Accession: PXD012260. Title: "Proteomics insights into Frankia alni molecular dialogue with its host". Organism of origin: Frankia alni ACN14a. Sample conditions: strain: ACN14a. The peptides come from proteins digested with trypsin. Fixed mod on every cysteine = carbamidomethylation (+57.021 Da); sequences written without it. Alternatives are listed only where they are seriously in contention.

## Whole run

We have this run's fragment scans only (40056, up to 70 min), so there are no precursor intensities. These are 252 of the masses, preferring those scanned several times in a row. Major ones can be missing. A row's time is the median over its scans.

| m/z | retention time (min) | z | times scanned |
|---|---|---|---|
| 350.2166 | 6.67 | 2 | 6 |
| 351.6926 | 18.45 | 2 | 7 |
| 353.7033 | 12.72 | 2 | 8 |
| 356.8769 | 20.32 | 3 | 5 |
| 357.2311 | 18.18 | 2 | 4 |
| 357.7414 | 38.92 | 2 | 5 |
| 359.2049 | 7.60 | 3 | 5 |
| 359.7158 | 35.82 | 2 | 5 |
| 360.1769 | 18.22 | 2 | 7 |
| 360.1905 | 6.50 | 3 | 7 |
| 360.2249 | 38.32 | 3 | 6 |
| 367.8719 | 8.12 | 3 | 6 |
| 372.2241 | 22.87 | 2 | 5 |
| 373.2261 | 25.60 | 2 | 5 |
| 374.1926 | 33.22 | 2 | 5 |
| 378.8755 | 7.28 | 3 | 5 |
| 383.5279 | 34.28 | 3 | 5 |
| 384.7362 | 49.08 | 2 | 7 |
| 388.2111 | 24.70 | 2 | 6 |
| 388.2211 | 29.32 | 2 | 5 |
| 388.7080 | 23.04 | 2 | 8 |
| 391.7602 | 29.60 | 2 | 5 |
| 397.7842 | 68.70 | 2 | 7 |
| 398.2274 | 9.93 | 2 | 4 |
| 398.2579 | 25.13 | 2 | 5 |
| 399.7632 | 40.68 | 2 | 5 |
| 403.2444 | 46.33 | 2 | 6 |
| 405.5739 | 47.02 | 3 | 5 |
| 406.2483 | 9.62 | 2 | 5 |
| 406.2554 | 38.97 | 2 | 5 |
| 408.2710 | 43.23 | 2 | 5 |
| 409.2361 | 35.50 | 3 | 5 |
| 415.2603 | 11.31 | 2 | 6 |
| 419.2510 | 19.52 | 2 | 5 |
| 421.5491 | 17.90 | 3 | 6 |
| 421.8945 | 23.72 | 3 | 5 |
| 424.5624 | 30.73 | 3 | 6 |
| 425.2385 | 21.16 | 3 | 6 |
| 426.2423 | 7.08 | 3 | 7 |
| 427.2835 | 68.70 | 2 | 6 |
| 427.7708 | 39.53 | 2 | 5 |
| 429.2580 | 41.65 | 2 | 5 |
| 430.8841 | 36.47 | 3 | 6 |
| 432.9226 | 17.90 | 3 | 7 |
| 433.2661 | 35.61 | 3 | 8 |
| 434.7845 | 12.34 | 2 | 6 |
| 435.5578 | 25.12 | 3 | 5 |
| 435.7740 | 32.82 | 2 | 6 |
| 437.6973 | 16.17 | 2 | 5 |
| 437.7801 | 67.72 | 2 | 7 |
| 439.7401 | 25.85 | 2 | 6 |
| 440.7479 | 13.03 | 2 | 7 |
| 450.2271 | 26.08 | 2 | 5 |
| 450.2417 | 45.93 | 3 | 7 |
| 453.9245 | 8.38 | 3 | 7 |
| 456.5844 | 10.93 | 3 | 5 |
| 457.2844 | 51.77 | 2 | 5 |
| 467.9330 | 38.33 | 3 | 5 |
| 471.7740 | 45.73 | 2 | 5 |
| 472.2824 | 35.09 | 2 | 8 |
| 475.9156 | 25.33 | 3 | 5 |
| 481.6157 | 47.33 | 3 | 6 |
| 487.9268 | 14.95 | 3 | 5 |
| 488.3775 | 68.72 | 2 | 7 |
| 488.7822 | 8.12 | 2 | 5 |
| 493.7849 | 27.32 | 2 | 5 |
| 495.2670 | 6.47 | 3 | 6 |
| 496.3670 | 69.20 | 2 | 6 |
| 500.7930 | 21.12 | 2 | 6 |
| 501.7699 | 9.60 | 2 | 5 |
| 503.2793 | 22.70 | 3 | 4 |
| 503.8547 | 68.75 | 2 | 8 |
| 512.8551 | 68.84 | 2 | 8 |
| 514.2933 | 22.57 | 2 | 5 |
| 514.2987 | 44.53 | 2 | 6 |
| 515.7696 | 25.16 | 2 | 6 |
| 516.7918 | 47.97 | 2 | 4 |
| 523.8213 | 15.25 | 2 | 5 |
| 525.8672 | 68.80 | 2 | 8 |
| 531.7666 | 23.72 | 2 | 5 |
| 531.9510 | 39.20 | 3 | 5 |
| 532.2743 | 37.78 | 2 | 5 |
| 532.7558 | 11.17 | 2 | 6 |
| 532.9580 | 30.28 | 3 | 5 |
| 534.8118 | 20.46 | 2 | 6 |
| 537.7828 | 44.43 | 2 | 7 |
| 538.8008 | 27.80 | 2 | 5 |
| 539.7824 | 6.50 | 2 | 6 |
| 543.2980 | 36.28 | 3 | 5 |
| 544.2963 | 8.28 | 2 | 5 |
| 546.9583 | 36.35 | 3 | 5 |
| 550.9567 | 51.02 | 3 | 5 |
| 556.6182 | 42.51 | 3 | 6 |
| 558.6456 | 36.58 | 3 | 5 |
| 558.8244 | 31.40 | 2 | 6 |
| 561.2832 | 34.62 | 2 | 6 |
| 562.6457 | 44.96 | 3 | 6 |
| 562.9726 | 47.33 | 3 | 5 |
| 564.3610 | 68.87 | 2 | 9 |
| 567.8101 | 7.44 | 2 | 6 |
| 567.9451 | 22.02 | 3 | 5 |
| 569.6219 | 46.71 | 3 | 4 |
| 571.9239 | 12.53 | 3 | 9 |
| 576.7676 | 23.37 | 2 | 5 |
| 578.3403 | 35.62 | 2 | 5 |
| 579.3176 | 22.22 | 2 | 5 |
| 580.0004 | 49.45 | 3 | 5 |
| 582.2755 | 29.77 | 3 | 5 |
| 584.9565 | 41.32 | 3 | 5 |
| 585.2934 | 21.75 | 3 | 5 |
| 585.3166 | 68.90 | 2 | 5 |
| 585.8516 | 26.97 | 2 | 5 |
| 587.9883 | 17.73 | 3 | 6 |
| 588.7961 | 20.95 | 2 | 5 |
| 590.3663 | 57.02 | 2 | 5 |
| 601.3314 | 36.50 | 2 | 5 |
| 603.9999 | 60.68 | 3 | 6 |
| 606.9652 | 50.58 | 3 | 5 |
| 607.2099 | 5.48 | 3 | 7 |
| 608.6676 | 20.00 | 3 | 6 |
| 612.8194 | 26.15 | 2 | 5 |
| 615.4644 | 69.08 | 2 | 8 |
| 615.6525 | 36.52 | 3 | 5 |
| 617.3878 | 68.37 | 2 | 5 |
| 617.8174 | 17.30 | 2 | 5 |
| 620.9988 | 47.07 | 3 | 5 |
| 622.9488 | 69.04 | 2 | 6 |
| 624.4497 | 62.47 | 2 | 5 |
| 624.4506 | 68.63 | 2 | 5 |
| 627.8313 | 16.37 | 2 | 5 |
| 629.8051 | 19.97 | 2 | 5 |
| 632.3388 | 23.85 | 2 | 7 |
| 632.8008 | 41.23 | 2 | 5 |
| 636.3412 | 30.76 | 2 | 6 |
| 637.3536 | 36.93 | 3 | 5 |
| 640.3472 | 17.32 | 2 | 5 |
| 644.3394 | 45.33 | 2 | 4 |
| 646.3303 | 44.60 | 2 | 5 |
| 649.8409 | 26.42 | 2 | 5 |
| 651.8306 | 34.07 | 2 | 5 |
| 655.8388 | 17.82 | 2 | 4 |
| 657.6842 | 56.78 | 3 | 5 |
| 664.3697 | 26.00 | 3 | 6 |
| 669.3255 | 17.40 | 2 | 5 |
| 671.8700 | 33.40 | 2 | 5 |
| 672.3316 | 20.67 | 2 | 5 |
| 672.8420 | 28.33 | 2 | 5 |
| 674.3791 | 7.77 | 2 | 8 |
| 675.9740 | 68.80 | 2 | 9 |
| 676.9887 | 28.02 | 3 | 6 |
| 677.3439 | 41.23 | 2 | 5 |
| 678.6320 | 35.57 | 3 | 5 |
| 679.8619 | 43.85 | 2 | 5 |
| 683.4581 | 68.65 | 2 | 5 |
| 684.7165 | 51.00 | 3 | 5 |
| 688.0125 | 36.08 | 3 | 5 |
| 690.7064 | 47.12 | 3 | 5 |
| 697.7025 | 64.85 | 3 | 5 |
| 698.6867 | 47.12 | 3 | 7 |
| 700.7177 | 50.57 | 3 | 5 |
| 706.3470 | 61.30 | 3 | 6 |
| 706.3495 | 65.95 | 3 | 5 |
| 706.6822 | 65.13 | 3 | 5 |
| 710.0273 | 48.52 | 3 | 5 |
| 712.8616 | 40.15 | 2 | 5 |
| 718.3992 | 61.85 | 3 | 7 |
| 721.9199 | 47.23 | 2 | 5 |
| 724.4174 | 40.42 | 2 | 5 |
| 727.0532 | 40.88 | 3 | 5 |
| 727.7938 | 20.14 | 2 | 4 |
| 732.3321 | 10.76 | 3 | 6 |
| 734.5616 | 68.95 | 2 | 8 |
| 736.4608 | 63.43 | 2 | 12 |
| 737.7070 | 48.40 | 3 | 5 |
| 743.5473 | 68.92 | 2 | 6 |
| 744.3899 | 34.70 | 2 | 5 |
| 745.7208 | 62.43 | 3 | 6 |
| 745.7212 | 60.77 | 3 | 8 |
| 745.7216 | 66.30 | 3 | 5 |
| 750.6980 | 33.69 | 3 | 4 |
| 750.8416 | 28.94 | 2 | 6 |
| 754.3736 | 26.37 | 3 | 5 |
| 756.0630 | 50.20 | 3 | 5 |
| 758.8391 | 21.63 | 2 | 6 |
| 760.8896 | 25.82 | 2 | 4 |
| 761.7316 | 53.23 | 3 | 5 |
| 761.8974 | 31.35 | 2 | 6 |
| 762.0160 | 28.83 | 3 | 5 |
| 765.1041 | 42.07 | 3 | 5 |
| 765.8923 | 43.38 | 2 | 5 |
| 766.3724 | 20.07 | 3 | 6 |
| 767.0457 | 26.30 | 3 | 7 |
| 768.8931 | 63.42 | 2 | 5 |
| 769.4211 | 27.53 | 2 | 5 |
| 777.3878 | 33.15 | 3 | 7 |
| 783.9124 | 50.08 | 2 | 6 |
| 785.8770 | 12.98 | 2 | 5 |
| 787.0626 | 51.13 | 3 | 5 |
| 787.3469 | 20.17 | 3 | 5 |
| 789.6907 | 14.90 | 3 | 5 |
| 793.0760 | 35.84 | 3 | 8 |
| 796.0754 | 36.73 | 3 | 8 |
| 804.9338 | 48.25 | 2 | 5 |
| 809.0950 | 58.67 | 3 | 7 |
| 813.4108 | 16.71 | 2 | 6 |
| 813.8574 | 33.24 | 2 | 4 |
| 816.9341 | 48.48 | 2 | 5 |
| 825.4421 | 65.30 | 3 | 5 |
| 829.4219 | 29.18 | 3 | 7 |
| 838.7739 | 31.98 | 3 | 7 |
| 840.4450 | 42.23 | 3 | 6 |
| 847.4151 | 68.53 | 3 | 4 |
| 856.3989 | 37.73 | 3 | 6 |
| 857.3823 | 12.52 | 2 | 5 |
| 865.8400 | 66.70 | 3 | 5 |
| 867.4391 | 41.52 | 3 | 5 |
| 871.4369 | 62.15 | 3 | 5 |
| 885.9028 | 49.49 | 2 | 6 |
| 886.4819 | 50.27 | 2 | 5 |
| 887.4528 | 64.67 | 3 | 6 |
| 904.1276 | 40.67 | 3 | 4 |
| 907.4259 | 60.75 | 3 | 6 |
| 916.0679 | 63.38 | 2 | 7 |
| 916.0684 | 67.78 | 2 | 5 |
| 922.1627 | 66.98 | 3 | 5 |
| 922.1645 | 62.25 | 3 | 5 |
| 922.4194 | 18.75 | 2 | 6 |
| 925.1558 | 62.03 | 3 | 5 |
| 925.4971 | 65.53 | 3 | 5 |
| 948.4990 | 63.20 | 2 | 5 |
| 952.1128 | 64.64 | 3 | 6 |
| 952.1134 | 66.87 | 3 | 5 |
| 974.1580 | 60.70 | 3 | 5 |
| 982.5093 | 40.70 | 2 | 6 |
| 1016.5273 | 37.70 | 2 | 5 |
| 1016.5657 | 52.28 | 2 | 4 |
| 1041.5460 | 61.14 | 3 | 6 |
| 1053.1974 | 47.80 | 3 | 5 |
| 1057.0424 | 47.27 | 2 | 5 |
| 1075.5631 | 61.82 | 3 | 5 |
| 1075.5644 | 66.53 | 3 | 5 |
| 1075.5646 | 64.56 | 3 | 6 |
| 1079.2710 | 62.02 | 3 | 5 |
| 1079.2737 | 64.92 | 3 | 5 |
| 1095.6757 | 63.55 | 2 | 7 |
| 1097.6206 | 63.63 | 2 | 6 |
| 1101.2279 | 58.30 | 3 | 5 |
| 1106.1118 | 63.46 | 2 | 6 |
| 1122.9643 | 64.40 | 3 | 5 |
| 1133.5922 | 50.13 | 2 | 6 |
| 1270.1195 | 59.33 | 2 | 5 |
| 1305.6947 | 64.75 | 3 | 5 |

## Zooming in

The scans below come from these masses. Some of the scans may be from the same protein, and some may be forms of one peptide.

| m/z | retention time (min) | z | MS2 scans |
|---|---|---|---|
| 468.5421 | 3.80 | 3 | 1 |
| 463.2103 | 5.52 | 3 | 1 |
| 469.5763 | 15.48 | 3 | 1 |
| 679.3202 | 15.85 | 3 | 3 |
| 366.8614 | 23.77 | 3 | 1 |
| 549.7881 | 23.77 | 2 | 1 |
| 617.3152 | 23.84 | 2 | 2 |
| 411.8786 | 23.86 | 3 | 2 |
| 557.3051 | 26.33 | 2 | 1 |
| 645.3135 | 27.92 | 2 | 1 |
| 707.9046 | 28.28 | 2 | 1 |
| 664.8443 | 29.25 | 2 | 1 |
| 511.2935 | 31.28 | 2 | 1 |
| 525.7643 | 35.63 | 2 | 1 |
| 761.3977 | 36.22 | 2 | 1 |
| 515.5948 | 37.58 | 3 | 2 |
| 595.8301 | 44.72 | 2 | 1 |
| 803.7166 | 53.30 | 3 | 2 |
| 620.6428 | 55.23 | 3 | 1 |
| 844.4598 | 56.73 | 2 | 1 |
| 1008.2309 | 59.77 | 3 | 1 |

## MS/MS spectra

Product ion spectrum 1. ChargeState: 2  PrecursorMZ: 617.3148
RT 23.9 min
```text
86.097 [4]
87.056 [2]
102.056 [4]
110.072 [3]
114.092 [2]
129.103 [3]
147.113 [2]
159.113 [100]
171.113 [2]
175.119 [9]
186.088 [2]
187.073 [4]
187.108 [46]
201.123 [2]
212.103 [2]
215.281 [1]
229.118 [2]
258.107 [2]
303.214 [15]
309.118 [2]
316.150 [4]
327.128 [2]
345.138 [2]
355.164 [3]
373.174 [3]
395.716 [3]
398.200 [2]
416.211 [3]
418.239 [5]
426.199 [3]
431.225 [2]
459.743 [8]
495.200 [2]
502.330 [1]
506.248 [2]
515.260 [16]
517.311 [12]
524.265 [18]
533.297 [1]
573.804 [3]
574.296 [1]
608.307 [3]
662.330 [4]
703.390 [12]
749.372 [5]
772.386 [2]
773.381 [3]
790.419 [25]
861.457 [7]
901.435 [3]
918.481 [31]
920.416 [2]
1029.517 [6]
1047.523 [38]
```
Fragment matches: y1+ +K = 147.113 | y2+ +R = 303.214 | y3+ +D = 418.239 | y4+ +V = 517.311 | y5+ +W = 703.390 | y6+ +S = 790.419 | y6++ = 395.716 | y7+ +A = 861.457 | y8+ +G = 918.481 | y8++ = 459.743 | y9+ +E = 1047.523 | y9++ = 524.265 | y10++ +V = 573.804 | b2+ +SV = 187.108 | b3+ +E = 316.150 | b4+ +G = 373.174 | y1-H2O+ = 129.103 | y9-H2O+ = 1029.517 | y9-H2O++ = 515.260 | b4-H2O+ = 355.164 | b5-H2O+ = 426.199 | a2+ = 159.113 | precursor-H2O++ = 608.307 | EG internal = 187.073 | VE-CO internal = 201.123 | VE internal = 229.118 | EGA internal = 258.107 | EGAS internal = 345.138 | immonium E = 102.056
Top hit: SVEGASWVDRK
P(correct): 99%

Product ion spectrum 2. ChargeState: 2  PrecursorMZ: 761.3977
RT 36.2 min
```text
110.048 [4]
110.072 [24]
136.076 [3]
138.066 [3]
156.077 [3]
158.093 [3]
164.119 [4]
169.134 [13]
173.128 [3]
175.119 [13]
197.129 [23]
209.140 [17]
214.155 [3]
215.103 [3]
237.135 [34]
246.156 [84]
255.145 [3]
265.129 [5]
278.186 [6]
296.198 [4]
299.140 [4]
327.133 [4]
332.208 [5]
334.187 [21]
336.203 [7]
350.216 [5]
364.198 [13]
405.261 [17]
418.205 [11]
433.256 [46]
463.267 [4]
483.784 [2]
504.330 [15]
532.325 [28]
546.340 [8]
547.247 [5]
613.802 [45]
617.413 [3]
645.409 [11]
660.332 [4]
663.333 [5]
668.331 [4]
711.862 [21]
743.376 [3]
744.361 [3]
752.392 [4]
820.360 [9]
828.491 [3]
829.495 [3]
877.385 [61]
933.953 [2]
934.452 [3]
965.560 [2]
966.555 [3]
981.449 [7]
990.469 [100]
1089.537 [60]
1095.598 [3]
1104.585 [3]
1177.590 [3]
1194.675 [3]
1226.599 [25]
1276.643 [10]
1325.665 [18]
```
Fragment matches: y1+ +R = 175.119 | y2+ +A = 246.156 | y4+ +GD = 418.205 | y5+ +E = 547.247 | y6+ +L = 660.332 | y7+ +C = 820.360 | y8+ +G = 877.385 | y9+ +I = 990.469 | y10+ +V = 1089.537 | y11+ +H = 1226.599 | y11++ = 613.802 | y12+ +V = 1325.665 | y12++ = 663.333 | y13++ +P = 711.862 | b2+ +VP = 197.129 | b3+ +V = 296.198 | b4+ +H = 433.256 | b5+ +V = 532.325 | b6+ +I = 645.409 | b10+ = 1104.585 | b12+ +GD = 1276.643 | y1-NH3+ = 158.093 | b3-H2O+ = 278.186 | a2+ = 169.134 | a4+ = 405.261 | a5+ = 504.330 | a6+ = 617.413 | precursor-H2O++ = 752.392 | VH-CO internal = 209.140 | VH internal = 237.135 | PVH internal = 334.187 | VHV internal = 336.203 | PVHVI internal = 546.340 | immonium H = 110.072
Top hit: VPVHVIGCLEGDAR
P(correct): 99%

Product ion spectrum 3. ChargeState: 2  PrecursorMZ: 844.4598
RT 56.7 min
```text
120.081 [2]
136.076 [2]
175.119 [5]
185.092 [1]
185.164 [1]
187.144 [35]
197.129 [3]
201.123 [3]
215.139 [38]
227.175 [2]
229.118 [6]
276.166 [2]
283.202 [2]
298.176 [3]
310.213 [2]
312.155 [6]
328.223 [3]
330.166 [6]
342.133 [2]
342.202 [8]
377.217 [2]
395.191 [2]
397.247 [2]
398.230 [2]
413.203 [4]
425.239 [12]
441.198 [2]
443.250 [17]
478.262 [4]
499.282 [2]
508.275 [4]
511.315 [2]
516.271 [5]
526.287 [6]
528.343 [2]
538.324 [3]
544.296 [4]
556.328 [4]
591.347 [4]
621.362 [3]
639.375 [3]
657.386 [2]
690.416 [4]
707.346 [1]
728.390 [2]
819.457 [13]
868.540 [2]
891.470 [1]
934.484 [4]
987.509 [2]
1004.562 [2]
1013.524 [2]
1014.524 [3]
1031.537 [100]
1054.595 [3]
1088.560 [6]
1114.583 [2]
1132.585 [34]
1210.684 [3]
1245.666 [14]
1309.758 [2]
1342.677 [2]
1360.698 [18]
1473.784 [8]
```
Fragment matches: y1+ +R = 175.119 | y2+ +T = 276.166 | y3+ +T = 377.217 | y4+ +T = 478.262 | y5+ +L = 591.347 | y6+ +V = 690.416 | y7+ +E = 819.457 | y8+ +D = 934.484 | y9+ +P = 1031.537 | y9++ = 516.271 | y10+ +T = 1132.585 | y11+ +L = 1245.666 | y12+ +D = 1360.698 | y13+ +L = 1473.784 | b2+ +TL = 215.139 | b3+ +L = 328.223 | b4+ +D = 443.250 | b6+ +LT = 657.386 | y9-H2O+ = 1013.524 | y10-H2O+ = 1114.583 | y12-H2O+ = 1342.677 | y13-H2O++ = 728.390 | b2-H2O+ = 197.129 | b3-H2O+ = 310.213 | b4-H2O+ = 425.239 | b5-H2O+ = 538.324 | b6-H2O+ = 639.375 | a2+ = 187.144 | LD-CO internal = 201.123 | LL internal = 227.175 | LD internal = 229.118 | DLT-H2O internal = 312.155 | DLT internal = 330.166 | PDE internal = 342.133 | LLD internal = 342.202 | PDEV internal = 441.198
Top hit: TLLDLTPDEVLTTTR
P(correct): 99%

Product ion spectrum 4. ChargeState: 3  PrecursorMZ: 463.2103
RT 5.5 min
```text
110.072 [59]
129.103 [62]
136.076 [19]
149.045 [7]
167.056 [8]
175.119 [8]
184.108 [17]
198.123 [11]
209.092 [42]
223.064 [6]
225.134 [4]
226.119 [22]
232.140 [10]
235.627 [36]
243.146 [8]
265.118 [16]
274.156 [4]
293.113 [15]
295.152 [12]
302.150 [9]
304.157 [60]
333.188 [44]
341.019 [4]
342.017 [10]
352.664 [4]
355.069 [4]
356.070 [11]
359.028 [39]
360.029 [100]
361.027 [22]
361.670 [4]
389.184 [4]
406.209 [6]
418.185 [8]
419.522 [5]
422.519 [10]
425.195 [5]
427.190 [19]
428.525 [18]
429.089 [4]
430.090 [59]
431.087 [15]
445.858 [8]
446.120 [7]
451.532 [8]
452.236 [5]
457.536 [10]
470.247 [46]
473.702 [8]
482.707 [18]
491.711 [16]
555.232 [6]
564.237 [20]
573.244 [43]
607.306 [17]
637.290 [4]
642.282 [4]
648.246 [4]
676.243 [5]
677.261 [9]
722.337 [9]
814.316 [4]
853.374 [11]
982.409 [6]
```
Fragment matches: y1+ +R = 175.119 | y2+ +G = 232.140 | y3+ +T = 333.188 | y4+ +H = 470.247 | y4++ = 235.627 | y5+ +H = 607.306 | y5++ = 304.157 | y6+ +D = 722.337 | y6++ = 361.670 | y7+ +M = 853.374 | y7++ = 427.190 | y8+ +E = 982.409 | y8++ = 491.711 | y9++ +Y = 573.244 | y10++ +K = 637.290 | y10+++ = 425.195 | b2+ +NK = 243.146 | b3+ +Y = 406.209 | y4-H2O+ = 452.236 | y5-H2O++ = 295.152 | y6-H2O++ = 352.664 | y7-H2O++ = 418.185 | y8-H2O++ = 482.707 | y9-H2O++ = 564.237 | b2-H2O+ = 225.134 | b2-NH3+ = 226.119 | b3-NH3+ = 389.184 | precursor-NH3+++ = 457.536 | YE-CO internal = 265.118 | YE internal = 293.113 | immonium H = 110.072 | immonium Y = 136.076
Top hit: NKYEMDHHTGR
P(correct): 99%

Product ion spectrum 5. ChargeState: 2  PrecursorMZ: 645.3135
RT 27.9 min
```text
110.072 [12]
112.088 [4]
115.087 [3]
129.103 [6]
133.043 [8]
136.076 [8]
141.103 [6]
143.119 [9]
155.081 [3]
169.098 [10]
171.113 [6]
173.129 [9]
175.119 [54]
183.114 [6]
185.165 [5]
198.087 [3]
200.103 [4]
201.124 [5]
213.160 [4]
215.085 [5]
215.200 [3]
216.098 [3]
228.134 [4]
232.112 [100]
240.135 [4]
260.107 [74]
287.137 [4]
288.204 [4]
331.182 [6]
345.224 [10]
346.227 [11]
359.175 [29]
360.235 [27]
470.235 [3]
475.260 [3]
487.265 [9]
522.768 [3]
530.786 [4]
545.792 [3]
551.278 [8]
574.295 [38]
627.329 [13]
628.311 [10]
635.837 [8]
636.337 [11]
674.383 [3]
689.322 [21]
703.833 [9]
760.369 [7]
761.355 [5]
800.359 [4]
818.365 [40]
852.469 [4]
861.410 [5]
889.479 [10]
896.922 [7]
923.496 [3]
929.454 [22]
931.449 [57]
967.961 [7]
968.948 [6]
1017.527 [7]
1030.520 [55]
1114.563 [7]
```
Fragment matches: y1+ +R = 175.119 | y5+ = 487.265 | y6+ +S = 574.295 | y7+ +D = 689.322 | y8+ +E = 818.365 | y9+ +L = 931.449 | y10+ +V = 1030.520 | b2+ +CV = 260.107 | b3+ +V = 359.175 | y5-NH3+ = 470.235 | y8-H2O+ = 800.359 | a1+ = 133.043 | a2+ = 232.112 | a3+ = 331.182 | VL-CO internal = 185.165 | SGA-H2O internal = 198.087 | VL internal = 213.160 | SGA internal = 216.098 | immonium R-NH3 = 112.088
Top hit: CVVLEDSPSGAR
P(correct): 99%

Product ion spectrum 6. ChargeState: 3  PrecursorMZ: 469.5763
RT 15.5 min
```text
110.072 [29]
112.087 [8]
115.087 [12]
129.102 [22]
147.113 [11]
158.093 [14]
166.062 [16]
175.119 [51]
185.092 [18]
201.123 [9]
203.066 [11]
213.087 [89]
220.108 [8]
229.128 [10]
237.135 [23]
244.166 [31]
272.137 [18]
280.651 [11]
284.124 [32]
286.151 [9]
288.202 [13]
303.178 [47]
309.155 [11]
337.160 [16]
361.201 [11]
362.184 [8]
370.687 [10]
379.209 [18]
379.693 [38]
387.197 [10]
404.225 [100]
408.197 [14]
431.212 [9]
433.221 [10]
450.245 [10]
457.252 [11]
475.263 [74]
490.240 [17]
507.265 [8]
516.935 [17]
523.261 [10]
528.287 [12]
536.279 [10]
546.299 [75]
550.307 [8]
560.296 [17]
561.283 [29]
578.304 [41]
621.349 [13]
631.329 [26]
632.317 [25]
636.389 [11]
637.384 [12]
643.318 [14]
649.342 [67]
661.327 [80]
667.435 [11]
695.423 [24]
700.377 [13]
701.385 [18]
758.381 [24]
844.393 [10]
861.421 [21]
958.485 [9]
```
Fragment matches: y1+ +R = 175.119 | y3+ +GA = 303.178 | y4+ +T = 404.225 | y5+ +A = 475.263 | y6+ +A = 546.299 | y7+ +D = 661.327 | y8+ +P = 758.381 | y8++ = 379.693 | b3+ +QIH = 379.209 | b4+ +A = 450.245 | b5+ +G = 507.265 | b6+ +A = 578.304 | b7+ +A = 649.342 | b9+ +PD = 861.421 | b9++ = 431.212 | y1-NH3+ = 158.093 | y2-NH3+ = 229.128 | y3-NH3+ = 286.151 | y4-NH3+ = 387.197 | y5-H2O+ = 457.252 | y6-H2O+ = 528.287 | y7-H2O+ = 643.318 | y8-H2O++ = 370.687 | b3-H2O+ = 361.201 | b3-NH3+ = 362.184 | b4-NH3+ = 433.221 | b5-NH3+ = 490.240 | b6-H2O+ = 560.296 | b6-NH3+ = 561.283 | b6-H2O++ = 280.651 | b7-H2O+ = 631.329 | b7-NH3+ = 632.317 | b9-NH3+ = 844.393 | a6+ = 550.307 | a7+ = 621.349 | PD-CO internal = 185.092 | PD internal = 213.087 | APD internal = 284.124 | HAGA internal = 337.160 | immonium H = 110.072 | immonium R-NH3 = 112.087
Top hit: QIHAGAAPDAATGAR
P(correct): 99%

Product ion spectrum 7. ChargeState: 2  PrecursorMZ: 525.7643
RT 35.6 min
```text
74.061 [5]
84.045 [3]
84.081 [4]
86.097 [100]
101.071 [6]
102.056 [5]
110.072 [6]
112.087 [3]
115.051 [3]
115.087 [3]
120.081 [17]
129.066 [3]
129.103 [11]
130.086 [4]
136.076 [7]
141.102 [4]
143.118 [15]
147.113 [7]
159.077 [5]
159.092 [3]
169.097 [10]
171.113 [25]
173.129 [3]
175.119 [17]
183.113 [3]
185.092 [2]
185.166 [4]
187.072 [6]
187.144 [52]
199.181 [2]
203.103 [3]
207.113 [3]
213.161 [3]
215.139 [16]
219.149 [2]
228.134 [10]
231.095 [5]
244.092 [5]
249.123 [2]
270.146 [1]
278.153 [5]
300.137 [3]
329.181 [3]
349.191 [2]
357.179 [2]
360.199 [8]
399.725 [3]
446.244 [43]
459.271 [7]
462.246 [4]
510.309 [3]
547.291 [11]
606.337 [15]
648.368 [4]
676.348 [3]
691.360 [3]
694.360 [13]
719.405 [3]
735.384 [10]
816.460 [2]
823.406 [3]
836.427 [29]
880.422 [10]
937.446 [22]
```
Fragment matches: y1+ +K = 147.113 | y2+ +M = 278.153 | y3+ +A = 349.191 | y4+ +P = 446.244 | y5+ +T = 547.291 | y6+ +F = 694.360 | y7+ +E = 823.406 | y8+ +G = 880.422 | y9+ +G = 937.446 | b2+ +LG = 171.113 | b3+ +G = 228.134 | b4+ +E = 357.179 | y1-H2O+ = 129.103 | y1-NH3+ = 130.086 | y6-H2O+ = 676.348 | a2+ = 143.118 | a4+ = 329.181 | GG internal = 115.051 | PA-CO internal = 141.102 | GE-CO internal = 159.077 | PA internal = 169.097 | GE internal = 187.072 | GGE internal = 244.092 | FT internal = 249.123 | TPA internal = 270.146 | PAM internal = 300.137 | immonium T = 74.061 | immonium E-H2O = 84.045 | immonium K-NH3 = 84.081 | immonium L/I = 86.097 | immonium E = 102.056 | immonium F = 120.081
Top hit: LGGEFTPAMK
P(correct): 90%

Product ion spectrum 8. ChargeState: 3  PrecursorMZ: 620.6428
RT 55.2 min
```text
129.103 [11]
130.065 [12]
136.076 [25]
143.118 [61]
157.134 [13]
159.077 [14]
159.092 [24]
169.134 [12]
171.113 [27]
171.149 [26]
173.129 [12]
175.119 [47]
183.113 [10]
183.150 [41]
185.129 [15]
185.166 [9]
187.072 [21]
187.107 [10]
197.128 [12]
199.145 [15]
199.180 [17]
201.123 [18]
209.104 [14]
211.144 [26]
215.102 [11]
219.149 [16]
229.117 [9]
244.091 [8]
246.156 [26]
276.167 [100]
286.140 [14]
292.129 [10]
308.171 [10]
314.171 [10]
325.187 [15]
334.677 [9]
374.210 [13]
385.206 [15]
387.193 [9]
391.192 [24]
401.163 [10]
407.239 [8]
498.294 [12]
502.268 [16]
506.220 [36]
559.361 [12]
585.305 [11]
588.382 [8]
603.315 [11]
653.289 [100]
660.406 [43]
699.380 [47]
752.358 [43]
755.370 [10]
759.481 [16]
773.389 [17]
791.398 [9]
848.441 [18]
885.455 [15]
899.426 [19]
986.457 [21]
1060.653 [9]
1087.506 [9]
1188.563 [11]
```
Fragment matches: y1+ +R = 175.119 | y2+ +T = 276.167 | y3+ +D = 391.192 | y4+ +D = 506.220 | y5+ +F = 653.289 | y6+ +V = 752.358 | y7+ +F = 899.426 | y8+ +S = 986.457 | y9+ +T = 1087.506 | y10+ +T = 1188.563 | b2+ +AV = 171.113 | a2+ = 143.118 | VP-CO internal = 169.134 | PI-CO internal = 183.150 | VP internal = 197.128 | PI internal = 211.144 | YQ internal = 292.129 | PIY internal = 374.210 | PIYQ internal = 502.268 | PIYQT internal = 603.315 | immonium Y = 136.076
Top hit: AVPIYQTTSFVFDDTR
P(correct): 99%

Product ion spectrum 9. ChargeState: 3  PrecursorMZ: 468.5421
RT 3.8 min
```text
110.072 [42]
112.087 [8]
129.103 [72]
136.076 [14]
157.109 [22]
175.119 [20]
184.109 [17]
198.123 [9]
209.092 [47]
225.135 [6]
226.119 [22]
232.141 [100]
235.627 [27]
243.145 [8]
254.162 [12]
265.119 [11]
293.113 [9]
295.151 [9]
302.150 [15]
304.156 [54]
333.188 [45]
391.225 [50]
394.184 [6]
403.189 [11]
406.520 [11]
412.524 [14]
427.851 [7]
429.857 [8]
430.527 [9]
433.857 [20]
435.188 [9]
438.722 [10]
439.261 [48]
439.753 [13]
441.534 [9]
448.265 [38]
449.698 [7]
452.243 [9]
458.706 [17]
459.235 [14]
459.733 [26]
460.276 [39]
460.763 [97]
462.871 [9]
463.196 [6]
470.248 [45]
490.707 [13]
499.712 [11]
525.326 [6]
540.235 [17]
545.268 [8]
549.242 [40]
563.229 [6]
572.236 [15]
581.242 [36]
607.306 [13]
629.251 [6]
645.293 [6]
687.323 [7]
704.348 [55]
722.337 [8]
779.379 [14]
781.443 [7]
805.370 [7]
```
Relative to scan 4, this peptide measures about 16.00 Da heavier. The peaks in common include scan 4's y1+, y2+, y3+, y4+, y4++, y5+, y5++ and y6+. Moved by the same mass, divided by the ion's charge: that scan's y7++ to 435.188, y8++ to 499.712, y9++ to 581.242, y10++ to 645.293, y10+++ to 430.527.
Fragment matches: y1+ +R = 175.119 | y2+ +G = 232.141 | y3+ +T = 333.188 | y4+ +H = 470.248 | y4++ = 235.627 | y5+ +H = 607.306 | y5++ = 304.156 | y6+ +D = 722.337 | y7++ +M[Oxidation] = 435.188 | y8++ +E = 499.712 | y9++ +Y = 581.242 | y10++ +K = 645.293 | y10+++ = 430.527 | b2+ +NK = 243.145 | y1-H2O+ = 157.109 | y5-H2O++ = 295.151 | y7-CH4SO+ = 805.370 | y7-CH4SO++ = 403.189 | y8-H2O++ = 490.707 | y9-CH4SO++ = 549.242 | y9-H2O++ = 572.236 | b2-H2O+ = 225.135 | b2-NH3+ = 226.119 | precursor-NH3+++ = 462.871 | immonium H = 110.072 | immonium R-NH3 = 112.087 | immonium Y = 136.076
Top hit: NKYEM[Oxidation]DHHTGR
P(correct): 99%

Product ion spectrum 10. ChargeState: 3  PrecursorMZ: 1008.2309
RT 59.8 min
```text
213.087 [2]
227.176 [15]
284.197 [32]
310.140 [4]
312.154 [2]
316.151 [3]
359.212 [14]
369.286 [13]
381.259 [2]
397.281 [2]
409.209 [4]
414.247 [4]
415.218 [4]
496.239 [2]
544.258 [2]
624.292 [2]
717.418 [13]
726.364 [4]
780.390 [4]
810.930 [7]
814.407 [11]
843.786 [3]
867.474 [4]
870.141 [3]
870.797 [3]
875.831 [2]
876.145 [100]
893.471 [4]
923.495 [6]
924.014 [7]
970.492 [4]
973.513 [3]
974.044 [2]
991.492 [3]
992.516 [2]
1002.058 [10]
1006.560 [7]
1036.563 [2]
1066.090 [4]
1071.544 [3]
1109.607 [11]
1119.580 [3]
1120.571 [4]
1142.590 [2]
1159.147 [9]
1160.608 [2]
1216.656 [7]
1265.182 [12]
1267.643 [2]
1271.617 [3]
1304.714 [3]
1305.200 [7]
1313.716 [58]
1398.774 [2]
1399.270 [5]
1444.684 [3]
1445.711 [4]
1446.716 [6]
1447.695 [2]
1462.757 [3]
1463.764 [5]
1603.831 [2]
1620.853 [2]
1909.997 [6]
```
Fragment matches: y4+ = 414.247 | y6+ +FR = 717.418 | y6++ = 359.212 | y15+ = 1620.853 | y15++ = 810.930 | y16++ +L = 867.474 | y17++ +L = 924.014 | y19++ +GV = 1002.058 | y20++ +Q = 1066.090 | y21++ +S = 1109.607 | y22++ +V = 1159.147 | y23++ +D = 1216.656 | y24++ +P = 1265.182 | y25++ +P = 1313.716 | y27++ +GI = 1398.774 | b2+ +LL = 227.176 | b3+ +G = 284.197 | b4+ +I = 397.281 | y15-NH3+ = 1603.831 | y25-H2O++ = 1304.714 | a4+ = 369.286 | PD internal = 213.087 | PPD internal = 310.140 | PDV internal = 312.154 | PPDV internal = 409.209 | PPDVS internal = 496.239 | y27++ M+1 = 1399.270
Top hit: LLGIPPDVSQGVLLPVAYTVGTDFRPAAR
P(correct): 99%

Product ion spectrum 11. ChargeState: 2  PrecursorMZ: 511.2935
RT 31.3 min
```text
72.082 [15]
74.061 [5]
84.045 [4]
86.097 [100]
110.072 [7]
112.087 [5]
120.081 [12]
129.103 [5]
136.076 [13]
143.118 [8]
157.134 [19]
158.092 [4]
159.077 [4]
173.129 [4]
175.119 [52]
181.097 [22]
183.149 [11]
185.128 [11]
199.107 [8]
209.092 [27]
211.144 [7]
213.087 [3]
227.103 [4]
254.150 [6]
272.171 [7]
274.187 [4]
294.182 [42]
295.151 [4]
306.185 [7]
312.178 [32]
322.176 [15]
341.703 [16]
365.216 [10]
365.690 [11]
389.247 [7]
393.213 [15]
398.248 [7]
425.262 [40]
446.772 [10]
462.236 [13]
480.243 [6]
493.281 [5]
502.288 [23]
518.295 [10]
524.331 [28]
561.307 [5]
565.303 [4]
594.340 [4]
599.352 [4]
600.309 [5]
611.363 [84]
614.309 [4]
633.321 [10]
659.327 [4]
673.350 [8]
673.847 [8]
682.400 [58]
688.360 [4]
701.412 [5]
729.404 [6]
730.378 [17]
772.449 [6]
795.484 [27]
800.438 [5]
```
Fragment matches: y1+ +R = 175.119 | y2+ +H = 312.178 | y3+ +L = 425.262 | y4+ +V = 524.331 | y5+ +S = 611.363 | y5++ = 306.185 | y6+ +A = 682.400 | y6++ = 341.703 | y7+ +L = 795.484 | y7++ = 398.248 | y8++ +P = 446.772 | b2+ +EP = 227.103 | y1-NH3+ = 158.092 | y2-NH3+ = 295.151 | y5-NH3+ = 594.340 | b2-H2O+ = 209.092 | b3-H2O+ = 322.176 | b4-H2O+ = 393.213 | b5-H2O+ = 480.243 | a2+ = 199.107 | precursor-H2O++ = 502.288 | LA-CO internal = 157.134 | AS internal = 159.077 | PL-CO internal = 183.149 | LA internal = 185.128 | PL internal = 211.144 | immonium V = 72.082 | immonium E-H2O = 84.045 | immonium L/I = 86.097 | immonium H = 110.072 | immonium R-NH3 = 112.087
Top hit: EPLASVLHR
P(correct): 99%

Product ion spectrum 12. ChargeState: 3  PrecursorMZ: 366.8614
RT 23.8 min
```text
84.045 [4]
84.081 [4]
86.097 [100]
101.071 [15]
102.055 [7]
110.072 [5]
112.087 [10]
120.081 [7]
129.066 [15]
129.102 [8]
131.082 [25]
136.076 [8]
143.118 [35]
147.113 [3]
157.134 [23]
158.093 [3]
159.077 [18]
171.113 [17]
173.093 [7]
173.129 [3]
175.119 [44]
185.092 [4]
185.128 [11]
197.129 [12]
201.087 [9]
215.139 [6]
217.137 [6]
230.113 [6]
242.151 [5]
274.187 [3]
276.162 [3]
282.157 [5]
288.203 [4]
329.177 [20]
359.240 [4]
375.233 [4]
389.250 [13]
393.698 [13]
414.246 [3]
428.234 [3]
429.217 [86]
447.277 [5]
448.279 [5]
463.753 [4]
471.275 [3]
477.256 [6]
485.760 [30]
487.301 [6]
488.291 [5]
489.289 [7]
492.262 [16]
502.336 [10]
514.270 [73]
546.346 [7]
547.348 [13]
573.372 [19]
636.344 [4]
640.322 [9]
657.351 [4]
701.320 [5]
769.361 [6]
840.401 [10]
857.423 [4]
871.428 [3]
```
Fragment matches: y1+ +R = 175.119 | y4+ +YYR = 657.351 | y4++ = 329.177 | y5++ +E = 393.698 | y6+ +A = 857.423 | y6++ = 429.217 | y7++ +I = 485.760 | y8++ +G = 514.270 | b2+ +AG = 129.066 | b3+ +I = 242.151 | y1-NH3+ = 158.093 | y3-NH3+ = 477.256 | y4-NH3+ = 640.322 | y5-NH3+ = 769.361 | y6-NH3+ = 840.401 | a2+ = 101.071 | GI-CO internal = 143.118 | IA-CO internal = 157.134 | GI internal = 171.113 | AE-CO internal = 173.093 | IA internal = 185.128 | AE internal = 201.087 | immonium E-H2O = 84.045 | immonium L/I = 86.097 | immonium E = 102.055 | immonium R-NH3 = 112.087 | immonium Y = 136.076
Top hit: AGIAEYYRR
P(correct): 99%
Another precursor seems to contribute: SAALLTR [z=2] - b2+ = 159.077 | b3+ = 230.113 | y3+ = 389.250 | y4+ = 502.336 | y5+ = 573.372

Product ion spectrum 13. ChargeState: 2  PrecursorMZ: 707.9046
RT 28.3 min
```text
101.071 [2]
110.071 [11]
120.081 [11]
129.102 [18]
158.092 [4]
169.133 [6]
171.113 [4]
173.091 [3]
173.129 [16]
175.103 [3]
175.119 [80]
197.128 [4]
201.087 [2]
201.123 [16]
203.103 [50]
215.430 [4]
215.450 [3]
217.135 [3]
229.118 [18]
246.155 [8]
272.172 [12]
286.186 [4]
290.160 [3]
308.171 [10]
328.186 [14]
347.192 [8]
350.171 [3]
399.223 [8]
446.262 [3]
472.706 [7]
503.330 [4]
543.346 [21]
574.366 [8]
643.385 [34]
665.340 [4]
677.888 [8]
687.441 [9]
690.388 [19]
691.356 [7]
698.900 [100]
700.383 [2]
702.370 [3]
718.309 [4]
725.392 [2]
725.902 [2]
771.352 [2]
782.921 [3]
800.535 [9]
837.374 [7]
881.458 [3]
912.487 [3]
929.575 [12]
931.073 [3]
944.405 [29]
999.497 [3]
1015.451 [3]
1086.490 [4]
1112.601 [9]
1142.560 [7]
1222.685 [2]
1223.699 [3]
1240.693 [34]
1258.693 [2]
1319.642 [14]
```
Fragment matches: y1+ +R = 175.119 | y4+ +SIK = 503.330 | y5+ +A = 574.366 | y6+ +L = 687.441 | y7+ +I = 800.535 | y8+ +E = 929.575 | y9++ +R = 543.346 | y11++ +AE = 643.385 | b2+ +EA = 201.087 | b8+ = 912.487 | b9+ +S = 999.497 | b10+ +I = 1112.601 | b11+ +K = 1240.693 | y1-NH3+ = 158.092 | y2-NH3+ = 286.186 | b11-H2O+ = 1222.685 | a2+ = 173.091 | precursor-H2O++ = 698.900 | SI-CO internal = 173.129 | SI internal = 201.123 | b11-H2O+ M+1 = 1223.699
Top hit: EAEREILASIKR
P(correct): 99%

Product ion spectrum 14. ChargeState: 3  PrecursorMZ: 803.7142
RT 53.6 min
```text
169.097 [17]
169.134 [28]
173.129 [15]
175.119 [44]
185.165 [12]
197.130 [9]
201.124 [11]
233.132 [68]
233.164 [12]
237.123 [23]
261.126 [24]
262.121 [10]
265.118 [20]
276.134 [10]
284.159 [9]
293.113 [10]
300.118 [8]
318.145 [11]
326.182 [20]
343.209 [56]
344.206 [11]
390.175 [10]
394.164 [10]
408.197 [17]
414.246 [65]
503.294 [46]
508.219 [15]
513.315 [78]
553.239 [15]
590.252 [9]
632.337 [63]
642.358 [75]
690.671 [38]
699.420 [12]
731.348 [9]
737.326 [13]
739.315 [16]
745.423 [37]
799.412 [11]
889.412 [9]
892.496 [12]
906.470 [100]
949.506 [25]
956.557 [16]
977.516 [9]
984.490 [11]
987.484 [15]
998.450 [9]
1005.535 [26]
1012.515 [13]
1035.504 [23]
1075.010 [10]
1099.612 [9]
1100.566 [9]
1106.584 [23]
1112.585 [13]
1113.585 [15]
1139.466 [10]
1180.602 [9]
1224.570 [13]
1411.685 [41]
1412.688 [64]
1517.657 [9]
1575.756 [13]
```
Fragment matches: y1+ +R = 175.119 | y5+ = 503.294 | y6+ +E = 632.337 | y7+ +I = 745.423 | y8+ +F = 892.496 | y9+ +G = 949.506 | y10+ +Y = 1112.585 | y13+ +PSD = 1411.685 | b2+ +M[Oxidation]L = 261.126 | b3+ +F = 408.197 | b2-CH4SO+ = 197.130 | a2+ = 233.132 | PSD internal = 300.118 | y10+ M+1 = 1113.585 | y13+ M+1 = 1412.688
Top hit: M[Oxidation]LFTSTHYPSDYGFIEGTLGR picked at isotope +1
P(correct): 99%

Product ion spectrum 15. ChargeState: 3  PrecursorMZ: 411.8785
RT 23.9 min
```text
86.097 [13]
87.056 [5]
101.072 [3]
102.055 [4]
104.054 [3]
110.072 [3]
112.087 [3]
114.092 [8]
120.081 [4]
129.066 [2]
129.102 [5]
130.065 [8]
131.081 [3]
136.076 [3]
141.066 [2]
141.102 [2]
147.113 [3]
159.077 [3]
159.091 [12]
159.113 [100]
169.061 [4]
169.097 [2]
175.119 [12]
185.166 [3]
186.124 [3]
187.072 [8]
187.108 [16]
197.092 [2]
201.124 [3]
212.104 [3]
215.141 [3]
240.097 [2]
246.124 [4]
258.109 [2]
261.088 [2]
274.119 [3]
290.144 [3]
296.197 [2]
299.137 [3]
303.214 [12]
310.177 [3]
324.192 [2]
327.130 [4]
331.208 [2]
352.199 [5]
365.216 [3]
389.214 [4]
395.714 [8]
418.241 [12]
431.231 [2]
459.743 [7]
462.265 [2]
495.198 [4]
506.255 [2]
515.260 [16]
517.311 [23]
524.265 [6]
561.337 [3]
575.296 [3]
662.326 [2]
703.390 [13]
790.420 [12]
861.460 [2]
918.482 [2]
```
Same neutral mass as scan 1, at another charge and at about the same time. Recurring here: scan 1's y4+, y5+, y6+, y6++, y7+, y8+, y8++ and y9++.
Fragment matches: y1+ +K = 147.113 | y2+ +R = 303.214 | y3+ +D = 418.241 | y4+ +V = 517.311 | y5+ +W = 703.390 | y5++ = 352.199 | y6+ +S = 790.420 | y6++ = 395.714 | y7+ +A = 861.460 | y7++ = 431.231 | y8+ +G = 918.482 | y8++ = 459.743 | y9++ +E = 524.265 | b2+ +SV = 187.108 | y1-H2O+ = 129.102 | y9-H2O++ = 515.260 | b2-H2O+ = 169.097 | a2+ = 159.113 | GA-CO internal = 101.072 | GA internal = 129.066 | AS-CO internal = 131.081 | AS-H2O internal = 141.066 | AS internal = 159.077 | EG-H2O internal = 169.061 | EG internal = 187.072 | EGA-H2O internal = 240.097 | SW-CO internal = 246.124 | EGA internal = 258.109 | SW internal = 274.119 | immonium E = 102.055 | immonium R-NH3 = 112.087 | immonium W = 159.091
Top hit: SVEGASWVDRK
P(correct): 99%

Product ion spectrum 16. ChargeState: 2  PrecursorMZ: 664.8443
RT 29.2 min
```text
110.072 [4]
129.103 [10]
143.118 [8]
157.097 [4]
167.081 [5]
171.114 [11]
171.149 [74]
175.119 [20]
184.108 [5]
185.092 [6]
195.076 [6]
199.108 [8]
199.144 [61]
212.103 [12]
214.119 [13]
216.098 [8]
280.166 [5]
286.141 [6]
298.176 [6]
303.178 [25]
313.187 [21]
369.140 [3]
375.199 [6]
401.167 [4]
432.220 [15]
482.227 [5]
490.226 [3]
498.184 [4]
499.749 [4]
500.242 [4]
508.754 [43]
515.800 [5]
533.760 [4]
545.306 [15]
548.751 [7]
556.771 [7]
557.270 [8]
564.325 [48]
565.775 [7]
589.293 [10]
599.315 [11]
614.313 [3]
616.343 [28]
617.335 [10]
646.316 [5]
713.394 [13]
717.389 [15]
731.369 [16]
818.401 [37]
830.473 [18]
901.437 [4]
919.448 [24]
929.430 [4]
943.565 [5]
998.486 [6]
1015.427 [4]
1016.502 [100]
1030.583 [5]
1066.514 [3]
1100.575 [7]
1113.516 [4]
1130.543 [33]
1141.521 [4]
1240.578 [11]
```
Fragment matches: y1+ +R = 175.119 | y2+ +Q = 303.178 | y3+ +E = 432.220 | y4+ +L = 545.306 | y5+ +A = 616.343 | y6+ +D = 731.369 | y7+ +S = 818.401 | y8+ +T = 919.448 | y9+ +P = 1016.502 | y9++ = 508.754 | y10+ +N = 1130.543 | y10++ = 565.775 | b2+ +VV = 199.144 | b3+ +N = 313.187 | y5-NH3+ = 599.315 | y8-H2O+ = 901.437 | y9-H2O+ = 998.486 | y9-H2O++ = 499.749 | y9-NH3++ = 500.242 | y10-NH3+ = 1113.516 | y10-H2O++ = 556.771 | a2+ = 171.149 | PT-CO internal = 171.114 | NP-CO internal = 184.108 | PT internal = 199.108 | NP internal = 212.103 | VN internal = 214.119 | PTS internal = 286.141 | PTSD internal = 401.167 | y10-H2O++ M+1 = 557.270
Top hit: VVNPTSDALEQR
P(correct): 99%
Another precursor seems to contribute: SDPSIIKVDAER [z=2] - y3+ = 375.199 | y4+ = 490.226 | y5+ = 589.293 | y6+ = 717.389 | y7+ = 830.473 | y9+ = 1030.583

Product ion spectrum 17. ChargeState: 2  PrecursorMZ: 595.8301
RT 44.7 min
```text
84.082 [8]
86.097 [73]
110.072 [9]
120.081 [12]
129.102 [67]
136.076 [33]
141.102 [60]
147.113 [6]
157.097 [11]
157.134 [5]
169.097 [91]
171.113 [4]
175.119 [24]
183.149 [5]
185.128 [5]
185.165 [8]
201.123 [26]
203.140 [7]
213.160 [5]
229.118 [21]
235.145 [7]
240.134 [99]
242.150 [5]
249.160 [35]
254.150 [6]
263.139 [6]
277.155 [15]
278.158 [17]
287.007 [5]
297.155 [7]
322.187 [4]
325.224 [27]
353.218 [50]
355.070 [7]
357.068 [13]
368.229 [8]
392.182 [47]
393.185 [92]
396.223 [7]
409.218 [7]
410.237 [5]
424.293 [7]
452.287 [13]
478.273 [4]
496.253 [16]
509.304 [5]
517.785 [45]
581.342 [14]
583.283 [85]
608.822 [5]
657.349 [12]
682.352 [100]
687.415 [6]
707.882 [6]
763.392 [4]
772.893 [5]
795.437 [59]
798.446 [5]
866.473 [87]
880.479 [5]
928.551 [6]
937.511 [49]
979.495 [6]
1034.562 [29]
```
Fragment matches: y1+ +R = 175.119 | y2+ +F = 322.187 | y3+ +S = 409.218 | y4+ +S = 496.253 | y5+ +S = 583.283 | y6+ +V = 682.352 | y7+ +L = 795.437 | y8+ +A = 866.473 | y9+ +A = 937.511 | y10+ +P = 1034.562 | y10++ = 517.785 | b2+ +GV = 157.097 | b3+ +P = 254.150 | b5+ +AA = 396.223 | b6+ +L = 509.304 | a2+ = 129.102 | a5+ = 368.229 | PA-CO internal = 141.102 | AL-CO internal = 157.134 | PA internal = 169.097 | AL internal = 185.128 | LV-CO internal = 185.165 | LV internal = 213.160 | PAA internal = 240.134 | PAAL internal = 353.218 | PAALV internal = 452.287 | immonium L/I = 86.097 | immonium F = 120.081
Top hit: GVPAALVSSSFR
P(correct): 99%

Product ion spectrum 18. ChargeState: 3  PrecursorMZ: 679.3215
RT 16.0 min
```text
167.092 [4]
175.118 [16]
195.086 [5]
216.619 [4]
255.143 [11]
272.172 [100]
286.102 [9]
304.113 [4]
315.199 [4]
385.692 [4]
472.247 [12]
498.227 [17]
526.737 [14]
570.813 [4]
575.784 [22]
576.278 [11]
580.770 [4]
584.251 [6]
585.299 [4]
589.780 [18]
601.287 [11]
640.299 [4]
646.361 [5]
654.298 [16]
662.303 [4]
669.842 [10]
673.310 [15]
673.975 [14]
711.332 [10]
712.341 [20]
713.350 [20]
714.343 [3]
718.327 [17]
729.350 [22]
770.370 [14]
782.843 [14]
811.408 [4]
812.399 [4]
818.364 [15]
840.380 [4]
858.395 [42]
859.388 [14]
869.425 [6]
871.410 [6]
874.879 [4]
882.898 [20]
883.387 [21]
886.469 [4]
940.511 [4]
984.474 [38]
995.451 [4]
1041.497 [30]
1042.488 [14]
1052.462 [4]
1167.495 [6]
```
Fragment matches: y1+ +R = 175.118 | y2+ +P = 272.172 | y4+ +AE = 472.247 | y5+ +E = 601.287 | y6+ +Q = 729.350 | y7+ +E = 858.395 | y8+ +H = 995.451 | y8++ = 498.227 | y9+ +G = 1052.462 | y9++ = 526.737 | y10+ +D = 1167.495 | y10++ = 584.251 | y12++ +GV = 662.303 | b5+ = 585.299 | b7+ +GA = 713.350 | b8+ +G = 770.370 | b8++ = 385.692 | b9+ +V = 869.425 | b10+ +D = 984.474 | b11+ +G = 1041.497 | b12++ +H = 589.780 | b13++ +E = 654.298 | b14++ +Q = 718.327 | b15++ +E = 782.843 | b16++ +A = 818.364 | b17++ +E = 882.898 | y2-NH3+ = 255.143 | y6-H2O+ = 711.332 | y7-H2O+ = 840.380 | y17-H2O++ = 874.879 | b12-H2O++ = 580.770 | precursor-H2O+++ = 673.310 | GH-CO internal = 167.092 | GH internal = 195.086
Top hit: LRDAEGAGVDGHEQEAEPR
P(correct): 99%

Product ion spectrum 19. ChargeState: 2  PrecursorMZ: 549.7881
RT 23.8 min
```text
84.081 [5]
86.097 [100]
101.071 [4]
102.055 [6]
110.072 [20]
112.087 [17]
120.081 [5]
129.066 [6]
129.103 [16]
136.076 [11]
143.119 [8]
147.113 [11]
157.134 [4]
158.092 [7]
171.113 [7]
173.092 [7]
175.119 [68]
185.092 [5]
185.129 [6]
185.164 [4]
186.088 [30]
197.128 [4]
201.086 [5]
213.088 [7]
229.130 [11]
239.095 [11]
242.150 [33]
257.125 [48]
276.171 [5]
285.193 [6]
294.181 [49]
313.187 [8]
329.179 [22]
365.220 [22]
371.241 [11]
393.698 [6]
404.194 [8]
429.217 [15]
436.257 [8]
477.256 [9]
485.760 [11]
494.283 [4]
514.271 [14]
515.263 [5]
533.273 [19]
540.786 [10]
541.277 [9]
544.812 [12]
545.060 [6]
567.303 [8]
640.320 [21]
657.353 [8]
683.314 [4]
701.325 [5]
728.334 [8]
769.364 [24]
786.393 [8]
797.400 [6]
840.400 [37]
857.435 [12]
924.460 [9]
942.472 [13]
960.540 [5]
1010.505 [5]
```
The same neutral mass as scan 12, in a different charge state and at about the same time. Recurring here: scan 12's y1+, y4+, y4++, y5++, y6+, y6++, y7++ and y8++.
Fragment matches: y1+ +R = 175.119 | y3+ +YR = 494.283 | y4+ +Y = 657.353 | y4++ = 329.179 | y5+ +E = 786.393 | y5++ = 393.698 | y6+ +A = 857.435 | y6++ = 429.217 | y7++ +I = 485.760 | y8++ +G = 514.271 | b2+ +AG = 129.066 | b3+ +I = 242.150 | b4+ +A = 313.187 | b8+ = 924.460 | y1-NH3+ = 158.092 | y3-NH3+ = 477.256 | y4-NH3+ = 640.320 | y5-NH3+ = 769.364 | y6-NH3+ = 840.400 | y8-NH3+ = 1010.505 | a2+ = 101.071 | a4+ = 285.193 | precursor-H2O++ = 540.786 | precursor-NH3++ = 541.277 | GI-CO internal = 143.119 | IA-CO internal = 157.134 | GI internal = 171.113 | AE-CO internal = 173.092 | IA internal = 185.129 | AE internal = 201.086 | immonium L/I = 86.097 | immonium E = 102.055 | immonium R-NH3 = 112.087 | immonium Y = 136.076
Top hit: AGIAEYYRR
P(correct): 99%

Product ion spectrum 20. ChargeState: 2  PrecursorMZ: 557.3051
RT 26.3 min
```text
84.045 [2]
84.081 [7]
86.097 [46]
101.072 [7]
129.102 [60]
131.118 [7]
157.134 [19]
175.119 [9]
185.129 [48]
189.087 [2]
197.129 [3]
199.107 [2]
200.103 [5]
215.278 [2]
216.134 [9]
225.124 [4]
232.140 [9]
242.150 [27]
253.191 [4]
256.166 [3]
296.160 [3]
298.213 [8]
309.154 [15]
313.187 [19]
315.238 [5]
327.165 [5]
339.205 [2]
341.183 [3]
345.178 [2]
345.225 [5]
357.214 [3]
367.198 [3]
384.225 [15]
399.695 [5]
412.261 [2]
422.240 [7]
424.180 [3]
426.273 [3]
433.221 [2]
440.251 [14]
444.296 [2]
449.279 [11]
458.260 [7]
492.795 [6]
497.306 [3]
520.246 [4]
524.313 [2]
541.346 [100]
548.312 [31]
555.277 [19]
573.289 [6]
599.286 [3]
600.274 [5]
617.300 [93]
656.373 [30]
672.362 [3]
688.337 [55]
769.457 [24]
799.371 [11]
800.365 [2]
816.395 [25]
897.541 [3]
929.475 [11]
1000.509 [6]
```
Fragment matches: y1+ +R = 175.119 | y5+ = 520.246 | y6+ +P = 617.300 | y6++ = 309.154 | y7+ +A = 688.337 | y8+ +Q = 816.395 | y9+ +L = 929.475 | y10+ +A = 1000.509 | b2+ +IA = 185.129 | b3+ +L = 298.213 | b4+ +Q = 426.273 | b5+ +A = 497.306 | y6-H2O+ = 599.286 | y6-NH3+ = 600.274 | y8-NH3+ = 799.371 | y8-H2O++ = 399.695 | a2+ = 157.134 | QA internal = 200.103 | LQ internal = 242.150 | ALQ internal = 313.187 | ALQA internal = 384.225 | immonium Q-NH3 = 84.045 | immonium L/I = 86.097 | immonium Q = 101.072
Top hit: IALQAPSGSNR
P(correct): 99%
Another precursor seems to contribute: ESKLDPVIGR [z=2] - y2+ = 232.140 | b3+ = 345.178 | y3+ = 345.225 | y4+ = 444.296 | b4+ = 458.260 | y5+ = 541.346 | b5+ = 573.289 | y6+ = 656.373 | y7+ = 769.457

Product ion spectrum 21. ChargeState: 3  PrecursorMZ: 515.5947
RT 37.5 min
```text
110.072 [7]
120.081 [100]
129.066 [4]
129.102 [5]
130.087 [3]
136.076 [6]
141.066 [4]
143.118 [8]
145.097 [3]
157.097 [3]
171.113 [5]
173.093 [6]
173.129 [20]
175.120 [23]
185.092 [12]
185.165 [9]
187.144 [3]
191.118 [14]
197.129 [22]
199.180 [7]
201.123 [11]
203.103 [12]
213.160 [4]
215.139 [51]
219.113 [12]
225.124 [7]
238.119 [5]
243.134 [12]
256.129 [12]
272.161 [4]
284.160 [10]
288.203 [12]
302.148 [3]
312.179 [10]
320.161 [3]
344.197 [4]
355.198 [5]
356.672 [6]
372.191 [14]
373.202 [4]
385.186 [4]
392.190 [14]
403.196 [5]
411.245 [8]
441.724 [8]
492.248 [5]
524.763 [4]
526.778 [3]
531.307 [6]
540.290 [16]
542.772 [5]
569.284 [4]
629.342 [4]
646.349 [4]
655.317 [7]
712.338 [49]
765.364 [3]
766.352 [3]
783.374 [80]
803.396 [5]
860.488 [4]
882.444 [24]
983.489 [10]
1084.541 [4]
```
Fragment matches: y1+ +R = 175.120 | y2+ +H = 312.179 | y3+ +V = 411.245 | y4+ +E = 540.290 | y5+ +D = 655.317 | y6+ +G = 712.338 | y6++ = 356.672 | y7+ +A = 783.374 | y7++ = 392.190 | y8+ +V = 882.444 | y8++ = 441.724 | y9+ +T = 983.489 | y9++ = 492.248 | y10+ +T = 1084.541 | y10++ = 542.772 | b2+ +EL = 243.134 | y7-H2O+ = 765.364 | y7-NH3+ = 766.352 | y11-H2O++ = 569.284 | b2-H2O+ = 225.124 | b3-H2O+ = 372.191 | a2+ = 215.139 | AG internal = 129.066 | VA-CO internal = 143.118 | AT-CO internal = 145.097 | VA internal = 171.113 | AT internal = 173.093 | TV-CO internal = 173.129 | TT-H2O internal = 185.092 | FA-CO internal = 191.118 | TV internal = 201.123 | TT internal = 203.103 | FA internal = 219.113 | TVA internal = 272.161 | FAT-H2O internal = 302.148 | FAT internal = 320.161 | immonium H = 110.072 | immonium F = 120.081
Top hit: ELFATTVAGDEVHR
P(correct): 99%

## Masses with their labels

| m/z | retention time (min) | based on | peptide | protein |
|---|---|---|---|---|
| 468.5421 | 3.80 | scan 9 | NKYEM[Oxidation]DHHTGR | ppa |
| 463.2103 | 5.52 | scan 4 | NKYEMDHHTGR | ppa |
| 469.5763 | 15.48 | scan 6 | QIHAGAAPDAATGAR | metY |
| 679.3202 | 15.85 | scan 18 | LRDAEGAGVDGHEQEAEPR | ppa |
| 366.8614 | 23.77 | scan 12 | AGIAEYYRR | Oxidoreductase (Q0RBG2) |
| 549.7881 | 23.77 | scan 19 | AGIAEYYRR | Oxidoreductase (Q0RBG2) |
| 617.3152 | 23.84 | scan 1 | SVEGASWVDRK | ppa |
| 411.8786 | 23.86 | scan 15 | SVEGASWVDRK | ppa |
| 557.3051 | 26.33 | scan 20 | IALQAPSGSNR | Oxidoreductase (Q0RBG2) |
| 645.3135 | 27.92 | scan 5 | CVVLEDSPSGAR | Hydrolase (Q0RLU9) |
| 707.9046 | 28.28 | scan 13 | EAEREILASIKR | ppa |
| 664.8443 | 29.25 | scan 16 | VVNPTSDALEQR | metY |
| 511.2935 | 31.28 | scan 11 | EPLASVLHR | Oxidoreductase (Q0RBG2) |
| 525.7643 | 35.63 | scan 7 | LGGEFTPAMK | Hydrolase (Q0RLU9) |
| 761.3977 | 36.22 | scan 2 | VPVHVIGCLEGDAR | Oxidoreductase (Q0RBG2) |
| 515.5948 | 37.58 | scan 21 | ELFATTVAGDEVHR | Hydrolase (Q0RLU9) |
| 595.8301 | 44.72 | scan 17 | GVPAALVSSSFR | Hydrolase (Q0RLU9) |
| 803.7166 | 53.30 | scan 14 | M[Oxidation]LFTSTHYPSDYGFIEGTLGR picked at isotope +1 | ppa |
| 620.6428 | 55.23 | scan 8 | AVPIYQTTSFVFDDTR | metY |
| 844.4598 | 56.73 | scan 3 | TLLDLTPDEVLTTTR | Oxidoreductase (Q0RBG2) |
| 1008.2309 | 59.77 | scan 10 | LLGIPPDVSQGVLLPVAYTVGTDFRPAAR | Oxidoreductase (Q0RBG2) |

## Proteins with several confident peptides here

- Scans 1, 4, 9, 13, 14, 15 and 18: 5 peptides of Inorganic pyrophosphatase (ppa, Q0RBH9). These scans cover residues 24-34, 40-60 and 143-184 of its 186 residues.
- Scans 2, 3, 10, 11, 12, 19 and 20: 6 peptides of Oxidoreductase (FRAAL6601, Q0RBG2). These scans cover residues 2-16, 39-49, 64-72, 114-127 and 175-212 of its 215 residues.
- Scans 5, 7, 17 and 21: 4 peptides of Hydrolase (FRAAL2861, Q0RLU9). These scans cover residues 95-104, 168-179, 192-205 and 227-238 of its 343 residues.
- Scans 6, 8 and 16: 3 peptides of O-acetylhomoserine sulfhydrylase (metY, Q0RGA5). These scans cover residues 14-44 and 62-73 of its 432 residues.